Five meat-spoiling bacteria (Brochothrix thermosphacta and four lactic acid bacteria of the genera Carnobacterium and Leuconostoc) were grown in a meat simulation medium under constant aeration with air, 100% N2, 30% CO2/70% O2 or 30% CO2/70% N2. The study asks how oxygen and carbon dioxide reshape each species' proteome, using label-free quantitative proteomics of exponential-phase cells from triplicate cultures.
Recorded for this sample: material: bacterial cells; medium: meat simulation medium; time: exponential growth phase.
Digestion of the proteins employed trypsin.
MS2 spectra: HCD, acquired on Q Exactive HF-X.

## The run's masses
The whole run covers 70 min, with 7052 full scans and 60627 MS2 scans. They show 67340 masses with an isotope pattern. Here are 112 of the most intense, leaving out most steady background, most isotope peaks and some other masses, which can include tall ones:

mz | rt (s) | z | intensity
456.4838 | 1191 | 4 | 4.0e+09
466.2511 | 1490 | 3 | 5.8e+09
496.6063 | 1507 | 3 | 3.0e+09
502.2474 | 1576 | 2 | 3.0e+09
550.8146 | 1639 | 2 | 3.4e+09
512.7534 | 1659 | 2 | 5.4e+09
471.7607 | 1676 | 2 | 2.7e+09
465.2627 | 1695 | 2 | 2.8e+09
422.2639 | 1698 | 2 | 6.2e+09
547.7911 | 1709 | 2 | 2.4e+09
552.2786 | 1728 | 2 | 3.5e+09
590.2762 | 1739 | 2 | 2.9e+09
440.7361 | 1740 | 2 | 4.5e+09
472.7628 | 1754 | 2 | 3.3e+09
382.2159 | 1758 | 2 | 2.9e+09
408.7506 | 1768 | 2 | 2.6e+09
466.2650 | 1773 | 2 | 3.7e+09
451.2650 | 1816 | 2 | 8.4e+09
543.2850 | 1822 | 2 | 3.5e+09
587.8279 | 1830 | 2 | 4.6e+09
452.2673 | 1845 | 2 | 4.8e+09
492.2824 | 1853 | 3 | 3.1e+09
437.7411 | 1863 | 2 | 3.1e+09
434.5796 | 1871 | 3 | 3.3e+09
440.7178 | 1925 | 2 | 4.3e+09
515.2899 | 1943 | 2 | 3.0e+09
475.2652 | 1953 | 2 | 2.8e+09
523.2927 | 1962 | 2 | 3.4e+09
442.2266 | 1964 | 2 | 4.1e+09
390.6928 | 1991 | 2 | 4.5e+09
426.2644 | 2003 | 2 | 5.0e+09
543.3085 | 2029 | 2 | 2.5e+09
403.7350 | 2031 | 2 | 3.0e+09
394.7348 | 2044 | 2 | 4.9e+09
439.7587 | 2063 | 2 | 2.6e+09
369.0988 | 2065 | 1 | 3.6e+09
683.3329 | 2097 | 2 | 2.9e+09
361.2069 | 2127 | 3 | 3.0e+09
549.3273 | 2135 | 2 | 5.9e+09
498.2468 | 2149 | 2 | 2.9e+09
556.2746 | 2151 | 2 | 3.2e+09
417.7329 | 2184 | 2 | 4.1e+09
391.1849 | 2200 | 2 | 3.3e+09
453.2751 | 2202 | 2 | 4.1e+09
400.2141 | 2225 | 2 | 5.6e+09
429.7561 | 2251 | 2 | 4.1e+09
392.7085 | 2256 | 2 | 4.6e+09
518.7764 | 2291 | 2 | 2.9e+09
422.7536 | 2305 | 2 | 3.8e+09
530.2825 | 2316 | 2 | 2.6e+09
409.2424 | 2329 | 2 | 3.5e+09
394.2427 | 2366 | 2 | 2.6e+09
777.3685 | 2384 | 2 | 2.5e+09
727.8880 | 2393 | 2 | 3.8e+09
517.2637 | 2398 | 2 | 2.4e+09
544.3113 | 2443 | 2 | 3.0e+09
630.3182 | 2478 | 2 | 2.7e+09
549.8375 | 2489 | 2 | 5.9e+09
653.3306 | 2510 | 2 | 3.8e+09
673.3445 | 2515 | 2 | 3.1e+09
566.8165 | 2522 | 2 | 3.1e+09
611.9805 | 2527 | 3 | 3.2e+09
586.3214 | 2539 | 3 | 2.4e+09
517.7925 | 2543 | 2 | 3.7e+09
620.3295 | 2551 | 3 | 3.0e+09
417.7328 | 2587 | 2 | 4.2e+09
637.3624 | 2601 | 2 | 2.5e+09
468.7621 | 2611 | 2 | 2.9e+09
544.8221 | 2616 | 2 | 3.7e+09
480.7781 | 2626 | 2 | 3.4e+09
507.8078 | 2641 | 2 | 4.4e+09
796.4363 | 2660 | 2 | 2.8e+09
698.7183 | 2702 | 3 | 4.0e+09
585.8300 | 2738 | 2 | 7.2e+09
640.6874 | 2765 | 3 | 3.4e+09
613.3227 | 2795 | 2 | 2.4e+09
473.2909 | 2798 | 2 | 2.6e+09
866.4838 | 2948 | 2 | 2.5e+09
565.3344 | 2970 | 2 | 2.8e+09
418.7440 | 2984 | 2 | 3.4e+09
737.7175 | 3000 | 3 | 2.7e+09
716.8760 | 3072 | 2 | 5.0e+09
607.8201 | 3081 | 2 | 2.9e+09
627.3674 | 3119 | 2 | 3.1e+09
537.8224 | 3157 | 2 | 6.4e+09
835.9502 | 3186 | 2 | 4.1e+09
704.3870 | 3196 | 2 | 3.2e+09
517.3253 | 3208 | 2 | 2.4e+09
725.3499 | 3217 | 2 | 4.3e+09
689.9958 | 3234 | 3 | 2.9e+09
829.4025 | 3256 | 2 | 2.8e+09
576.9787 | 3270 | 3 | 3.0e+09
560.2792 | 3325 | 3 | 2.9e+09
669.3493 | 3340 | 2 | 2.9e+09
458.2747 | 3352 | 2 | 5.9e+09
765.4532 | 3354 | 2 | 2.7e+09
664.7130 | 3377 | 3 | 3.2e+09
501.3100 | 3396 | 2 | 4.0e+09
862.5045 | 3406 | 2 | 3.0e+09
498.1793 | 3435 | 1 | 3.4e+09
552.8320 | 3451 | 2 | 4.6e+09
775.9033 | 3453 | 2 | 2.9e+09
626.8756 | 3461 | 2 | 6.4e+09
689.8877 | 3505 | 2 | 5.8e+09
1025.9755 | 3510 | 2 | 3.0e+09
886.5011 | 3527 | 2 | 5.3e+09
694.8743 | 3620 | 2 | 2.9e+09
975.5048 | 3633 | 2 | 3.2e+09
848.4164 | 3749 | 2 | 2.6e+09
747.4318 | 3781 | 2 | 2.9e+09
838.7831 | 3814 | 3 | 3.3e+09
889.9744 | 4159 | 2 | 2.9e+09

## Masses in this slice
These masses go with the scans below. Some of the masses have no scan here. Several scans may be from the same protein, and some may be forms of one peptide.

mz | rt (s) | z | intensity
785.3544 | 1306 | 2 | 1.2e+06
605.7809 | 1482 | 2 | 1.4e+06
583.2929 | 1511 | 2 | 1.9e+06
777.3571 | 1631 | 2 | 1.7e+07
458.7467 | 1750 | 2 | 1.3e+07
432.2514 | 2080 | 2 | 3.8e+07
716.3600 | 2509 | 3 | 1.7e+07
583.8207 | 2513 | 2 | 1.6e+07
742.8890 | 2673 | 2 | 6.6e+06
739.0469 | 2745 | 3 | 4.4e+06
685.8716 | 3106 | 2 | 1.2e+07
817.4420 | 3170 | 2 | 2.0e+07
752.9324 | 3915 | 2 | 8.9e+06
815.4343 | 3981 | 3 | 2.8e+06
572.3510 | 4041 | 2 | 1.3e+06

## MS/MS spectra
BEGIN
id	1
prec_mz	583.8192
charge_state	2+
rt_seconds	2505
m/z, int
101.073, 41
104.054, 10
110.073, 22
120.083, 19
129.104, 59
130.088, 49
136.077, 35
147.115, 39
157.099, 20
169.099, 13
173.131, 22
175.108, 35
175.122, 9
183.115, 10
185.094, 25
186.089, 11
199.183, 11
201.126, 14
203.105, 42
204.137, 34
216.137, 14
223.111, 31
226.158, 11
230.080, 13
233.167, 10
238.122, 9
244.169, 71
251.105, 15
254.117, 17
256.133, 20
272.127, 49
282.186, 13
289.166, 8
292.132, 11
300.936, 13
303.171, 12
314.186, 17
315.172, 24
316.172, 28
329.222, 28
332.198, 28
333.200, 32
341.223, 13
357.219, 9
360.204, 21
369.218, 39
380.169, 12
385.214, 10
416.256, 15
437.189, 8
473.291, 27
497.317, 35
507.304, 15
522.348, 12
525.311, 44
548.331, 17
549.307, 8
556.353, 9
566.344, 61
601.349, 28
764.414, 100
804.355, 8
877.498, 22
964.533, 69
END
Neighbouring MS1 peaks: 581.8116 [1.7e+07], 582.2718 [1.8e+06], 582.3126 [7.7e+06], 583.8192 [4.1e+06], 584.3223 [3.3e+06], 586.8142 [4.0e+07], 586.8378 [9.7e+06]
What each peak is: 175.122 -> y1, 289.166 -> y2, 360.204 -> y3, 473.291 -> y4, 601.349 -> y5, 764.414 -> y6, 877.498 -> y7, 964.533 -> y8, 203.105 -> b2, 185.094 -> b2-H2O, 272.127 -> b3-H2O, 385.214 -> b4-H2O, 175.108 -> a2, 101.073 -> immonium Q, 136.077 -> immonium Y
ID: TTSIYQLANR
ID confidence: secure, 99%

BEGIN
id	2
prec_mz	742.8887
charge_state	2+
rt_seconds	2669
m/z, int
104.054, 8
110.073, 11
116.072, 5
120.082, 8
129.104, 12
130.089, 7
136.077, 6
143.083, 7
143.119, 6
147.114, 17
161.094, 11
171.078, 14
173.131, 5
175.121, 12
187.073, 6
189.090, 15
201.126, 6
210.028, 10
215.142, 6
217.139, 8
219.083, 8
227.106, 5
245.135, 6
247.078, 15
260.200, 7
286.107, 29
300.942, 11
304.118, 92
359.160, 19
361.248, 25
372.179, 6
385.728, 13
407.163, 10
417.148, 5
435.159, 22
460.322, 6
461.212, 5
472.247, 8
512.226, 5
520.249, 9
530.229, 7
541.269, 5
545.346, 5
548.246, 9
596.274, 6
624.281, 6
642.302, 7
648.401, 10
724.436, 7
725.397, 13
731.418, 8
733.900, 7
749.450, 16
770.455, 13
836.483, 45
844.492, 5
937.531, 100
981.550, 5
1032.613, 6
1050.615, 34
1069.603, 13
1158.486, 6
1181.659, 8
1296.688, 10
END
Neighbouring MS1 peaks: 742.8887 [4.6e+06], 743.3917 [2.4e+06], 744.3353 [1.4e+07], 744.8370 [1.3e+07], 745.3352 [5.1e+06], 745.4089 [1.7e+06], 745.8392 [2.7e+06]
What each peak is: 147.114 -> y1, 260.200 -> y2, 361.248 -> y3, 460.322 -> y4, 648.401 -> y6, 749.450 -> y7, 836.483 -> y8, 937.531 -> y9, 1050.615 -> y10, 1181.659 -> y11, 1296.688 -> y12, 189.090 -> b2, 304.118 -> b3, 435.159 -> b4, 548.246 -> b5, 129.104 -> y1-H2O, 130.089 -> y1-NH3, 1032.613 -> y10-H2O, 171.078 -> b2-H2O, 286.107 -> b3-H2O, 417.148 -> b4-H2O, 530.229 -> b5-H2O, 161.094 -> a2, 407.163 -> a4, 520.249 -> a5, 173.131 -> int. TV-CO, 201.126 -> int. TV, 215.142 -> int. LT, 217.139 -> int. ML-CO, 219.083 -> int. DM-CO, 245.135 -> int. ML, 247.078 -> int. DM, 461.212 -> int. TDML, 104.054 -> immonium M
ID: STDMLTSTSTVTIK
ID confidence: secure, 99%

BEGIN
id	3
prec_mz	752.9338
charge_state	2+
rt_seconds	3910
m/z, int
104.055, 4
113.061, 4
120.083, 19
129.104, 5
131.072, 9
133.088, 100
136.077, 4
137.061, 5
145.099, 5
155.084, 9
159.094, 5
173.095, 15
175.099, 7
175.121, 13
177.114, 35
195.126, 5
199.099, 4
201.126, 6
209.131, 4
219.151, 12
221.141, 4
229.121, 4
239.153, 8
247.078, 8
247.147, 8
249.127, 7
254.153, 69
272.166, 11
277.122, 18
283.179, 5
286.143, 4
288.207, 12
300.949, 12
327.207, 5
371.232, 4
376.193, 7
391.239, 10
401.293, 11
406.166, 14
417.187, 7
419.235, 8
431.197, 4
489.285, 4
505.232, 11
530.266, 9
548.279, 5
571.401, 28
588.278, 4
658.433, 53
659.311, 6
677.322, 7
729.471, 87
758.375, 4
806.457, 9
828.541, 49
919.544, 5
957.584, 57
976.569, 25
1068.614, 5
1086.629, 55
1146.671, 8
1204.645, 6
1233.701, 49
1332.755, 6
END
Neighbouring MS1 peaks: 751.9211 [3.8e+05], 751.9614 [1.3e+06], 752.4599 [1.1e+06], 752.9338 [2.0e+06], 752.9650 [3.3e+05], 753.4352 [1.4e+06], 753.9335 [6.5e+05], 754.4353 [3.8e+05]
What each peak is: 175.121 -> y1, 288.207 -> y2, 401.293 -> y3, 571.401 -> y5, 658.433 -> y6, 729.471 -> y7, 828.541 -> y8, 957.584 -> y9, 1086.629 -> y10, 1233.701 -> y11, 173.095 -> b2, 272.166 -> b3, 419.235 -> b4, 548.279 -> b5, 677.322 -> b6, 1068.614 -> y10-H2O, 155.084 -> b2-H2O, 254.153 -> b3-H2O, 530.266 -> b5-H2O, 659.311 -> b6-H2O, 758.375 -> b7-H2O, 145.099 -> a2, 391.239 -> a4, 201.126 -> int. TV, 219.151 -> int. VF-CO, 229.121 -> int. EV, 247.147 -> int. VF, 249.127 -> int. FE-CO, 277.122 -> int. FE, 371.232 -> int. SGLI, 376.193 -> int. VFE, 406.166 -> int. FEE, 120.083 -> immonium F
ID: ATVFEEVASGLILR
ID confidence: secure, 99%
Probably mixed in: MDIGIGLFGLGTVGR [z=2] - 247.078 -> b2, 417.187 -> b4, 489.285 -> y5, 806.457 -> y8, 919.544 -> y9, 976.569 -> y10, 1146.671 -> y12

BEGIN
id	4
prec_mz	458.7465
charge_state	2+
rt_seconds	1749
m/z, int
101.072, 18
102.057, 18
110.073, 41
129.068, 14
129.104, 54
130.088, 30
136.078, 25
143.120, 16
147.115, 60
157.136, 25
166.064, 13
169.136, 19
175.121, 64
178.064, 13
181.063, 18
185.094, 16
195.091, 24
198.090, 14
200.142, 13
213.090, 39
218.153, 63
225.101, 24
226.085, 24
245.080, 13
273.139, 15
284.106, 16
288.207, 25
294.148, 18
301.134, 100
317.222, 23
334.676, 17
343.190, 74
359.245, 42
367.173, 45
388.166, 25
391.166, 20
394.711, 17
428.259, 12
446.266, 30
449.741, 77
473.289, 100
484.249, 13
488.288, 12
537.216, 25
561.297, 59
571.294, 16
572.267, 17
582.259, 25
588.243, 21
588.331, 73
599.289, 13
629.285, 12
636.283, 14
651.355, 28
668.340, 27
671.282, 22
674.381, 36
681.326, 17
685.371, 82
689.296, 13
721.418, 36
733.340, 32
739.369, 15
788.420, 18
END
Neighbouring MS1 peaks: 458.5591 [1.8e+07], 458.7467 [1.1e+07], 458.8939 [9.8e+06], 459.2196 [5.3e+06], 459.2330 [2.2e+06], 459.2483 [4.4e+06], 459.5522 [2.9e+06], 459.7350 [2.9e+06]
What each peak is: 147.115 -> y1, 218.153 -> y2, 317.222 -> y3, 446.266 -> y4, 561.297 -> y5, 674.381 -> y6, 788.420 -> y7, 394.711 -> y7(2+), 129.104 -> y1-H2O, 130.088 -> y1-NH3, 200.142 -> y2-H2O, 428.259 -> y4-H2O, 225.101 -> b2-H2O, 226.085 -> b2-NH3, 582.259 -> b5-H2O, 681.326 -> b6-H2O, 101.072 -> a1, 449.741 -> precursor-H2O(2+), 102.057 -> immonium E
ID: QNLDEVAK
ID confidence: secure, 99%

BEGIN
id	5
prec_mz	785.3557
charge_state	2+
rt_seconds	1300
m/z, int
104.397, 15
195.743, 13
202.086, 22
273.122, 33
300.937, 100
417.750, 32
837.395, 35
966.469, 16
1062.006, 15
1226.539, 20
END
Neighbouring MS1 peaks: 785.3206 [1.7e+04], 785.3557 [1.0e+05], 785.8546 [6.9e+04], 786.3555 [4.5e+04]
What each peak is: 837.395 -> y7, 1226.539 -> y10, 202.086 -> b2, 273.122 -> b3
ID: SNAANM[Oxidation]QTETETTR
ID confidence: probable, 90%

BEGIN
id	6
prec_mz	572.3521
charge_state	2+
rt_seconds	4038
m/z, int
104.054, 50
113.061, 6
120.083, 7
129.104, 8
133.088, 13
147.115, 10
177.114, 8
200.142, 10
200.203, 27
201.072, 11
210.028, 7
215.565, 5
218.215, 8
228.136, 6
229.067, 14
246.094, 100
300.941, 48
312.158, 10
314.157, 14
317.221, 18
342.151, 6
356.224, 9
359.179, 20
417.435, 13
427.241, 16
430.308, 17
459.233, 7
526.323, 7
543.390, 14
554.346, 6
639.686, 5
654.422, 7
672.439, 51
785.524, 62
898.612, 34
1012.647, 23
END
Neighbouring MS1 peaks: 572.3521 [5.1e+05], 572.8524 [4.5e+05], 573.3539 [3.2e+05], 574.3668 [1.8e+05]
What each peak is: 147.115 -> y1, 317.221 -> y3, 430.308 -> y4, 543.390 -> y5, 672.439 -> y6, 785.524 -> y7, 898.612 -> y8, 1012.647 -> y9, 246.094 -> b2, 359.179 -> b3, 129.104 -> y1-H2O, 654.422 -> y6-H2O, 229.067 -> b2-NH3, 342.151 -> b3-NH3, 200.142 -> int. NI-CO, 228.136 -> int. NI, 356.224 -> int. IIE, 104.054 -> immonium M
ID: MNIIELLGLK
ID confidence: secure, 99%

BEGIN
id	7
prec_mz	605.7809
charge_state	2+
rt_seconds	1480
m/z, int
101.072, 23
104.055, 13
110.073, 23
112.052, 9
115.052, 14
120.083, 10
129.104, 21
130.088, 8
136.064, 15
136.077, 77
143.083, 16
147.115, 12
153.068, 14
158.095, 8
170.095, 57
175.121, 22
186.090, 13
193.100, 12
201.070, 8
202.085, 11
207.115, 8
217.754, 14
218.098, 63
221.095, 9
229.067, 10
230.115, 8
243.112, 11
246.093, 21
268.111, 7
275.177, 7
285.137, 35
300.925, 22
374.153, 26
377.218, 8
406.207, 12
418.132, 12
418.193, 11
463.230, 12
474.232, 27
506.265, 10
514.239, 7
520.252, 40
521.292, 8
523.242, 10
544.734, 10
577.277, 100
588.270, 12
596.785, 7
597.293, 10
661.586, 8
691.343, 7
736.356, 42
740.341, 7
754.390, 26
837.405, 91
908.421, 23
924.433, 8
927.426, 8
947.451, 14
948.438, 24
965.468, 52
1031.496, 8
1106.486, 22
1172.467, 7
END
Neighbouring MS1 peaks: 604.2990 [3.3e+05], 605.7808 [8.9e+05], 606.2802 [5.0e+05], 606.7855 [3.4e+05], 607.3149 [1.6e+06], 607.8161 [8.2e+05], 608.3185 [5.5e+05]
What each peak is: 175.121 -> y1, 377.218 -> y3, 506.265 -> y4, 736.356 -> y6, 837.405 -> y7, 965.468 -> y8, 246.093 -> b2, 374.153 -> b3, 158.095 -> y1-NH3, 947.451 -> y8-H2O, 948.438 -> y8-NH3, 474.232 -> y8-H2O(2+), 229.067 -> b2-NH3, 218.098 -> a2, 101.072 -> immonium Q, 104.055 -> immonium M
ID: NMQTETETTR
ID confidence: secure, 99%

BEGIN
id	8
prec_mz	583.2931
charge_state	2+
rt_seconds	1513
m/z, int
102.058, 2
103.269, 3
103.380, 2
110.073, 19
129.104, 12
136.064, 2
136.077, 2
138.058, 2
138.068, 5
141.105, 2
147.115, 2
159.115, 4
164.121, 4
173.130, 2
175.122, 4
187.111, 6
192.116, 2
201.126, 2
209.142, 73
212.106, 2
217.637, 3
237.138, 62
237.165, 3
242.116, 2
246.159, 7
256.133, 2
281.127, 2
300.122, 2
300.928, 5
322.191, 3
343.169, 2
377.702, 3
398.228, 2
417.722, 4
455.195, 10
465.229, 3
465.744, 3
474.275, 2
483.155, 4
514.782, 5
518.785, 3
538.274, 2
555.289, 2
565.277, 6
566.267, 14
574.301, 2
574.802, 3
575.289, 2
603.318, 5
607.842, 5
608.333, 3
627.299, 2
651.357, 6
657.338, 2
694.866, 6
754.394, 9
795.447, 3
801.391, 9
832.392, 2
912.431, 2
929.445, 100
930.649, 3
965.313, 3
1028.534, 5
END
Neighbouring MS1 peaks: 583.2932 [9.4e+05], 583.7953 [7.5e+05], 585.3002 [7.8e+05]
What each peak is: 175.122 -> y1, 246.159 -> y2, 474.275 -> y4, 603.318 -> y5, 832.392 -> y7, 929.445 -> y8, 465.229 -> y8(2+), 237.138 -> b2, 209.142 -> a2, 212.106 -> int. PN, 102.058 -> immonium E, 110.073 -> immonium H
ID: HVPNDEVEAR
ID confidence: secure, 98%

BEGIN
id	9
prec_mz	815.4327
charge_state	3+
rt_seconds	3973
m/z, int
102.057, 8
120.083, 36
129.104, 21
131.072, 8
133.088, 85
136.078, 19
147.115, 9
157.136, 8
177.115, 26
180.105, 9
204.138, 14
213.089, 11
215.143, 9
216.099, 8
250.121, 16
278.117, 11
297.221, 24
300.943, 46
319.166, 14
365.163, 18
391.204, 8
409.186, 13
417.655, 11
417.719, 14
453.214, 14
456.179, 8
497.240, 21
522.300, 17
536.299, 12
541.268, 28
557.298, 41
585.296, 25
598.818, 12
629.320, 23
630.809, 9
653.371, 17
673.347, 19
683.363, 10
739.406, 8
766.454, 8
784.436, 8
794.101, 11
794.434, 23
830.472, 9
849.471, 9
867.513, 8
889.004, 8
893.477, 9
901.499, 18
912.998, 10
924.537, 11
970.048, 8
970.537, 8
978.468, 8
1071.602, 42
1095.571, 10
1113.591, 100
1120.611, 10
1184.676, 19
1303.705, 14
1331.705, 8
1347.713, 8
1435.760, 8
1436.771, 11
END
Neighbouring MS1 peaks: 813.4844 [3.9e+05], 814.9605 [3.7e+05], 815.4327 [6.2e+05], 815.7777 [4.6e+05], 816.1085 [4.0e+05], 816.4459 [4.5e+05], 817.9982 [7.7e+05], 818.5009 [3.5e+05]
What each peak is: 147.115 -> y1, 204.138 -> y2, 319.166 -> y3, 830.472 -> y8, 901.499 -> y9, 1113.591 -> y11, 557.298 -> y11(2+), 630.809 -> y12(2+), 653.371 -> b6, 766.454 -> b7, 867.513 -> b8, 924.537 -> b9, 1071.602 -> b10, 536.299 -> b10(2+), 1184.676 -> b11, 1331.705 -> b12, 129.104 -> y1-H2O, 1095.571 -> y11-H2O, 598.818 -> y12-CH4SO(2+), 849.471 -> b8-H2O, 794.101 -> precursor-CH4SO(3+), 456.179 -> int. PDAGD, 120.083 -> immonium F, 794.434 -> precursor-CH4SO(3+) M+1
ID: TTLSHLLTGFLM[Oxidation]PDAGDILLDGK
ID confidence: probable, 90%

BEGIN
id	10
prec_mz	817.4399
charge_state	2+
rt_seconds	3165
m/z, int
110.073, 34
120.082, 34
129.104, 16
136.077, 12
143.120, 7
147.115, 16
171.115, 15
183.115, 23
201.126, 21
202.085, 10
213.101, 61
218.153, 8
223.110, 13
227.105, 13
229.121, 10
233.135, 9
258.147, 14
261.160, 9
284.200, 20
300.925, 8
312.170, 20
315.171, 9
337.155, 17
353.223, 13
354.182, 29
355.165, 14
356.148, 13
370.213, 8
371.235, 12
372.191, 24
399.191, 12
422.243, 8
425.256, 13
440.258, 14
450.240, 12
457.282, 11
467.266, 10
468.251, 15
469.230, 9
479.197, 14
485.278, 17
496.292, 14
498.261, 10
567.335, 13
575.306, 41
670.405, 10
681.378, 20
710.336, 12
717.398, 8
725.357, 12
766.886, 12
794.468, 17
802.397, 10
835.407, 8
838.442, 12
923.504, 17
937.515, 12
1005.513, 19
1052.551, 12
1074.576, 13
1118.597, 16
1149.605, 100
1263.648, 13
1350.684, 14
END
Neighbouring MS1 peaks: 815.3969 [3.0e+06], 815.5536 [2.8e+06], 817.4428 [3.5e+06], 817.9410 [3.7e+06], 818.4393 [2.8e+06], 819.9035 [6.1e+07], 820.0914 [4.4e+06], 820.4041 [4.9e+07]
What each peak is: 213.101 -> y2, 312.170 -> y3, 425.256 -> y4, 496.292 -> y5, 567.335 -> y6, 681.378 -> y7, 794.468 -> y8, 923.504 -> y9, 1052.551 -> y10, 1149.605 -> y11, 575.306 -> y11(2+), 1263.648 -> y12, 1350.684 -> y13, 171.115 -> b2, 284.200 -> b3, 371.235 -> b4, 485.278 -> b5, 353.223 -> b4-H2O, 467.266 -> b5-H2O, 468.251 -> b5-NH3, 143.120 -> a2, 457.282 -> a5, 183.115 -> int. IS-H2O, 201.126 -> int. IS, 202.085 -> int. SN, 227.105 -> int. PE, 258.147 -> int. GIS, 315.171 -> int. ISN, 356.148 -> int. PEE, 370.213 -> int. LNAA, 372.191 -> int. GISN, 110.073 -> immonium H
ID: LGISNPEELNAAIVHG
ID confidence: secure, 99%

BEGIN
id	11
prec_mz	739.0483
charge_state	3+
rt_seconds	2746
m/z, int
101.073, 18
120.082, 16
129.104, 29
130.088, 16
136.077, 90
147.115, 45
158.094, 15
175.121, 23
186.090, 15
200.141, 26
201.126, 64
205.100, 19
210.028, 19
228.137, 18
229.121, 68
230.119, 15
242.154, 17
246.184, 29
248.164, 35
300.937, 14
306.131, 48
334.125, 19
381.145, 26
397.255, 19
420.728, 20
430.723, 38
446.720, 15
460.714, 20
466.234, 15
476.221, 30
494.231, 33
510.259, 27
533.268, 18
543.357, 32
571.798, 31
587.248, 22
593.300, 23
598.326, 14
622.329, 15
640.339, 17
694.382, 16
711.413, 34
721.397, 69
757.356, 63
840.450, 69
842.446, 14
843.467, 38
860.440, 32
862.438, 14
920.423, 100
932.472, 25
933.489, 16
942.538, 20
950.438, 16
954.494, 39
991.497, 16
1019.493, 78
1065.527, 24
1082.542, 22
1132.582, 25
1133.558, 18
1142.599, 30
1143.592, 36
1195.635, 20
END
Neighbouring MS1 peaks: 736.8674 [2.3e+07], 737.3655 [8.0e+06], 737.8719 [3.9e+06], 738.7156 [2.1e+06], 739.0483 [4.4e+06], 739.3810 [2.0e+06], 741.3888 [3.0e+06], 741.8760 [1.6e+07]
What each peak is: 147.115 -> y1, 248.164 -> y2, 840.450 -> y7, 420.728 -> y7(2+), 954.494 -> y8, 1195.635 -> y10, 598.326 -> y10(2+), 587.248 -> b5, 757.356 -> b7, 920.423 -> b8, 460.714 -> b8(2+), 1019.493 -> b9, 1132.582 -> b10, 129.104 -> y1-H2O, 130.088 -> y1-NH3, 1065.527 -> y9-NH3, 533.268 -> y9-NH3(2+), 991.497 -> a9, 101.073 -> immonium Q, 136.077 -> immonium Y
ID: ERADDIGYVLQNPNHMITK picked at isotope +1
ID confidence: secure, 99%

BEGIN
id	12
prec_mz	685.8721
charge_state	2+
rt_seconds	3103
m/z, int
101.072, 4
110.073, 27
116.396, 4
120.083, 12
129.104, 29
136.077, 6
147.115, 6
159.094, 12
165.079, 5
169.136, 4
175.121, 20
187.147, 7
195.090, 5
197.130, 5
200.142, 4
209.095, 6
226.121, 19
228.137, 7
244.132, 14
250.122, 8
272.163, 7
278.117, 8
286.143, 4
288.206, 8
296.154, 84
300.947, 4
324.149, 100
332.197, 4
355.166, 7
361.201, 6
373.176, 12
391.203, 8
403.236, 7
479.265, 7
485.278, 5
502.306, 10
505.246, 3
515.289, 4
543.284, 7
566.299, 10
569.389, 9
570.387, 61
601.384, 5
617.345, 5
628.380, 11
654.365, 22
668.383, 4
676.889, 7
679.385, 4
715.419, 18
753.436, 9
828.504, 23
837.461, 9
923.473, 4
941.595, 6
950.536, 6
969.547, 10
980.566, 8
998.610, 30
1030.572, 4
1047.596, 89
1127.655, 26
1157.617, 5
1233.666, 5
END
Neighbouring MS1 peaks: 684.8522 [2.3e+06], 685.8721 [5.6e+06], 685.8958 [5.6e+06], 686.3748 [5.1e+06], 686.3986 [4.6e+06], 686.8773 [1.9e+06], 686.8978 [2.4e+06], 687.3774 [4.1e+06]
What each peak is: 147.115 -> y1, 332.197 -> y3, 479.265 -> y4, 566.299 -> y5, 679.385 -> y6, 837.461 -> y8, 950.536 -> y9, 1047.596 -> y10, 1233.666 -> y11, 617.345 -> y11(2+), 324.149 -> b2, 129.104 -> y1-H2O, 1030.572 -> y10-NH3, 515.289 -> y10-H2O(2+), 296.154 -> a2, 272.163 -> int. ISA, 101.072 -> immonium Q, 110.073 -> immonium H, 120.083 -> immonium F, 159.094 -> immonium W
ID: HWPISALSFGQK
ID confidence: secure, 99%
Probably mixed in: DKEGLLNVVIDR [z=2] - 175.121 -> y1, 244.132 -> b2, 373.176 -> b3, 403.236 -> y3, 502.306 -> y4, 543.284 -> b5, 715.419 -> y6, 828.504 -> y7, 941.595 -> y8, 998.610 -> y9, 1127.655 -> y10

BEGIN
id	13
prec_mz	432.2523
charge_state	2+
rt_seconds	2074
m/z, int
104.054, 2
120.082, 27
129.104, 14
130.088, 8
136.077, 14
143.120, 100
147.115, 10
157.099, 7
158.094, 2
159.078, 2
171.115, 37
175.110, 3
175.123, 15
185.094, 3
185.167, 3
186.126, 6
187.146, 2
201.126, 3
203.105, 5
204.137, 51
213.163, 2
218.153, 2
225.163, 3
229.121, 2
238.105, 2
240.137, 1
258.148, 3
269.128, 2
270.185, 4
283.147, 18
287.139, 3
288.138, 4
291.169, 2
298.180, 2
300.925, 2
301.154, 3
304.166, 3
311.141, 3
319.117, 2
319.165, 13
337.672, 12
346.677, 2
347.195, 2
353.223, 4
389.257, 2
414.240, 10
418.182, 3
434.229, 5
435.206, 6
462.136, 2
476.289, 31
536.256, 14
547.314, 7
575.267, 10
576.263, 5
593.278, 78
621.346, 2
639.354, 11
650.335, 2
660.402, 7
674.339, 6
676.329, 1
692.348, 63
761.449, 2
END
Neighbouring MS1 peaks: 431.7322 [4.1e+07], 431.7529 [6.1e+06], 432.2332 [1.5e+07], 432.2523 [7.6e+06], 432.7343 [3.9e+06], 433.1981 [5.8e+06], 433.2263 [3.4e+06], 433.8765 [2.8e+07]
What each peak is: 147.115 -> y1, 347.195 -> y3, 434.229 -> y4, 547.314 -> y5, 660.402 -> y6, 761.449 -> y7, 203.105 -> b2, 129.104 -> y1-H2O, 130.088 -> y1-NH3, 258.148 -> y2-H2O, 185.094 -> b2-H2O, 298.180 -> b3-H2O, 175.110 -> a2
ID: TTLLSAEK picked at isotope +1
ID confidence: probable, 90%

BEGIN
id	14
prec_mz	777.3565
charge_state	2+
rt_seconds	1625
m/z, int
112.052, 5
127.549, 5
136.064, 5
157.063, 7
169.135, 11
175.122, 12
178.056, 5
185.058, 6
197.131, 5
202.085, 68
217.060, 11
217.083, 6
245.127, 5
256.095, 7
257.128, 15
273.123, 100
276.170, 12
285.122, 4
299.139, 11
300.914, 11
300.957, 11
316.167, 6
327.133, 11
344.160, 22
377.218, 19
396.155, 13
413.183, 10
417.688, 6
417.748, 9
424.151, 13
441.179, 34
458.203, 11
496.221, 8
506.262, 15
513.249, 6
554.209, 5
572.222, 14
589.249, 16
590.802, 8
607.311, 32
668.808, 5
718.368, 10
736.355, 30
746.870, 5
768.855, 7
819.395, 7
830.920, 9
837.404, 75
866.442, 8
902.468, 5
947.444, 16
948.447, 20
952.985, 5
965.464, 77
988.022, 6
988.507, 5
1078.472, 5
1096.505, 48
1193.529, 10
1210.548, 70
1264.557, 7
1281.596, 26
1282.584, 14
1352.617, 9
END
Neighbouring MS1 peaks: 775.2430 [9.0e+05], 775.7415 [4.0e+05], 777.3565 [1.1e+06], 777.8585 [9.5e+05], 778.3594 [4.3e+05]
Compared with scan 5, the neutral mass is about 16.00 Da lighter. Recurring here: that scan's b2, b3 and y7. Moved by the same mass: that scan's y10 to 1210.548.
What each peak is: 175.122 -> y1, 276.170 -> y2, 377.218 -> y3, 506.262 -> y4, 607.311 -> y5, 736.355 -> y6, 837.404 -> y7, 965.464 -> y8, 1096.505 -> y9, 1210.548 -> y10, 1281.596 -> y11, 1352.617 -> y12, 202.085 -> b2, 273.123 -> b3, 344.160 -> b4, 458.203 -> b5, 589.249 -> b6, 819.395 -> y7-H2O, 947.444 -> y8-H2O, 1193.529 -> y10-NH3, 1264.557 -> y11-NH3, 185.058 -> b2-NH3, 256.095 -> b3-NH3, 327.133 -> b4-NH3, 441.179 -> b5-NH3, 572.222 -> b6-NH3, 245.127 -> a3, 316.167 -> a4, 257.128 -> int. NAA
ID: SNAANMQTETETTR
ID confidence: secure, 99%

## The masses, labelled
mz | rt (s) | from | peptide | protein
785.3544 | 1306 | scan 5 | SNAANM[Oxidation]QTETETTR | ftsL
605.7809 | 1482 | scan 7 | NMQTETETTR | ftsL
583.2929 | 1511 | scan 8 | HVPNDEVEAR | ABC transporter ATP-binding protein (A0AB35G127)
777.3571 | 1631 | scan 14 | SNAANMQTETETTR | ftsL
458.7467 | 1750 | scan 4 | QNLDEVAK | ftsL
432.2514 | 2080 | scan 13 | TTLLSAEK picked at isotope +1 | PaaI family thioesterase (A0AB35FYL8)
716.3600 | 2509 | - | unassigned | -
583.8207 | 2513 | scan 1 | TTSIYQLANR | ABC transporter ATP-binding protein (A0AB35G127)
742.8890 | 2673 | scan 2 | STDMLTSTSTVTIK | PaaI family thioesterase (A0AB35FYL8)
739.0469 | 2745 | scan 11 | ERADDIGYVLQNPNHMITK picked at isotope +1 | ABC transporter ATP-binding protein (A0AB35G127)
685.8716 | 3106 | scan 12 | HWPISALSFGQK | ABC transporter ATP-binding protein (A0AB35G127)
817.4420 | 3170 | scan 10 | LGISNPEELNAAIVHG | ABC transporter ATP-binding protein (A0AB35G127)
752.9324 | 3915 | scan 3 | ATVFEEVASGLILR | ABC transporter ATP-binding protein (A0AB35G127)
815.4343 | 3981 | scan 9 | TTLSHLLTGFLM[Oxidation]PDAGDILLDGK | ABC transporter ATP-binding protein (A0AB35G127)
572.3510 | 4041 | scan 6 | MNIIELLGLK | PaaI family thioesterase (A0AB35FYL8)

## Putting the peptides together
- Scans 1, 3, 8, 9, 10, 11 and 12: 7 peptides of ABC transporter ATP-binding protein (KII88_08365, A0AB35G127). These scans cover residues 339-361, 370-412, 427-438 and 534-559 of its 559 residues.
- Scans 2, 6 and 13: 3 peptides of PaaI family thioesterase (KII88_03955, A0AB35FYL8). These scans cover residues 1-18 and 105-118 of its 124 residues.
- Scans 4, 5, 7 and 14: 3 peptides of Cell division protein FtsL (ftsL, A0AB35FYH4). These scans cover residues 65-78 and 95-102 of its 118 residues.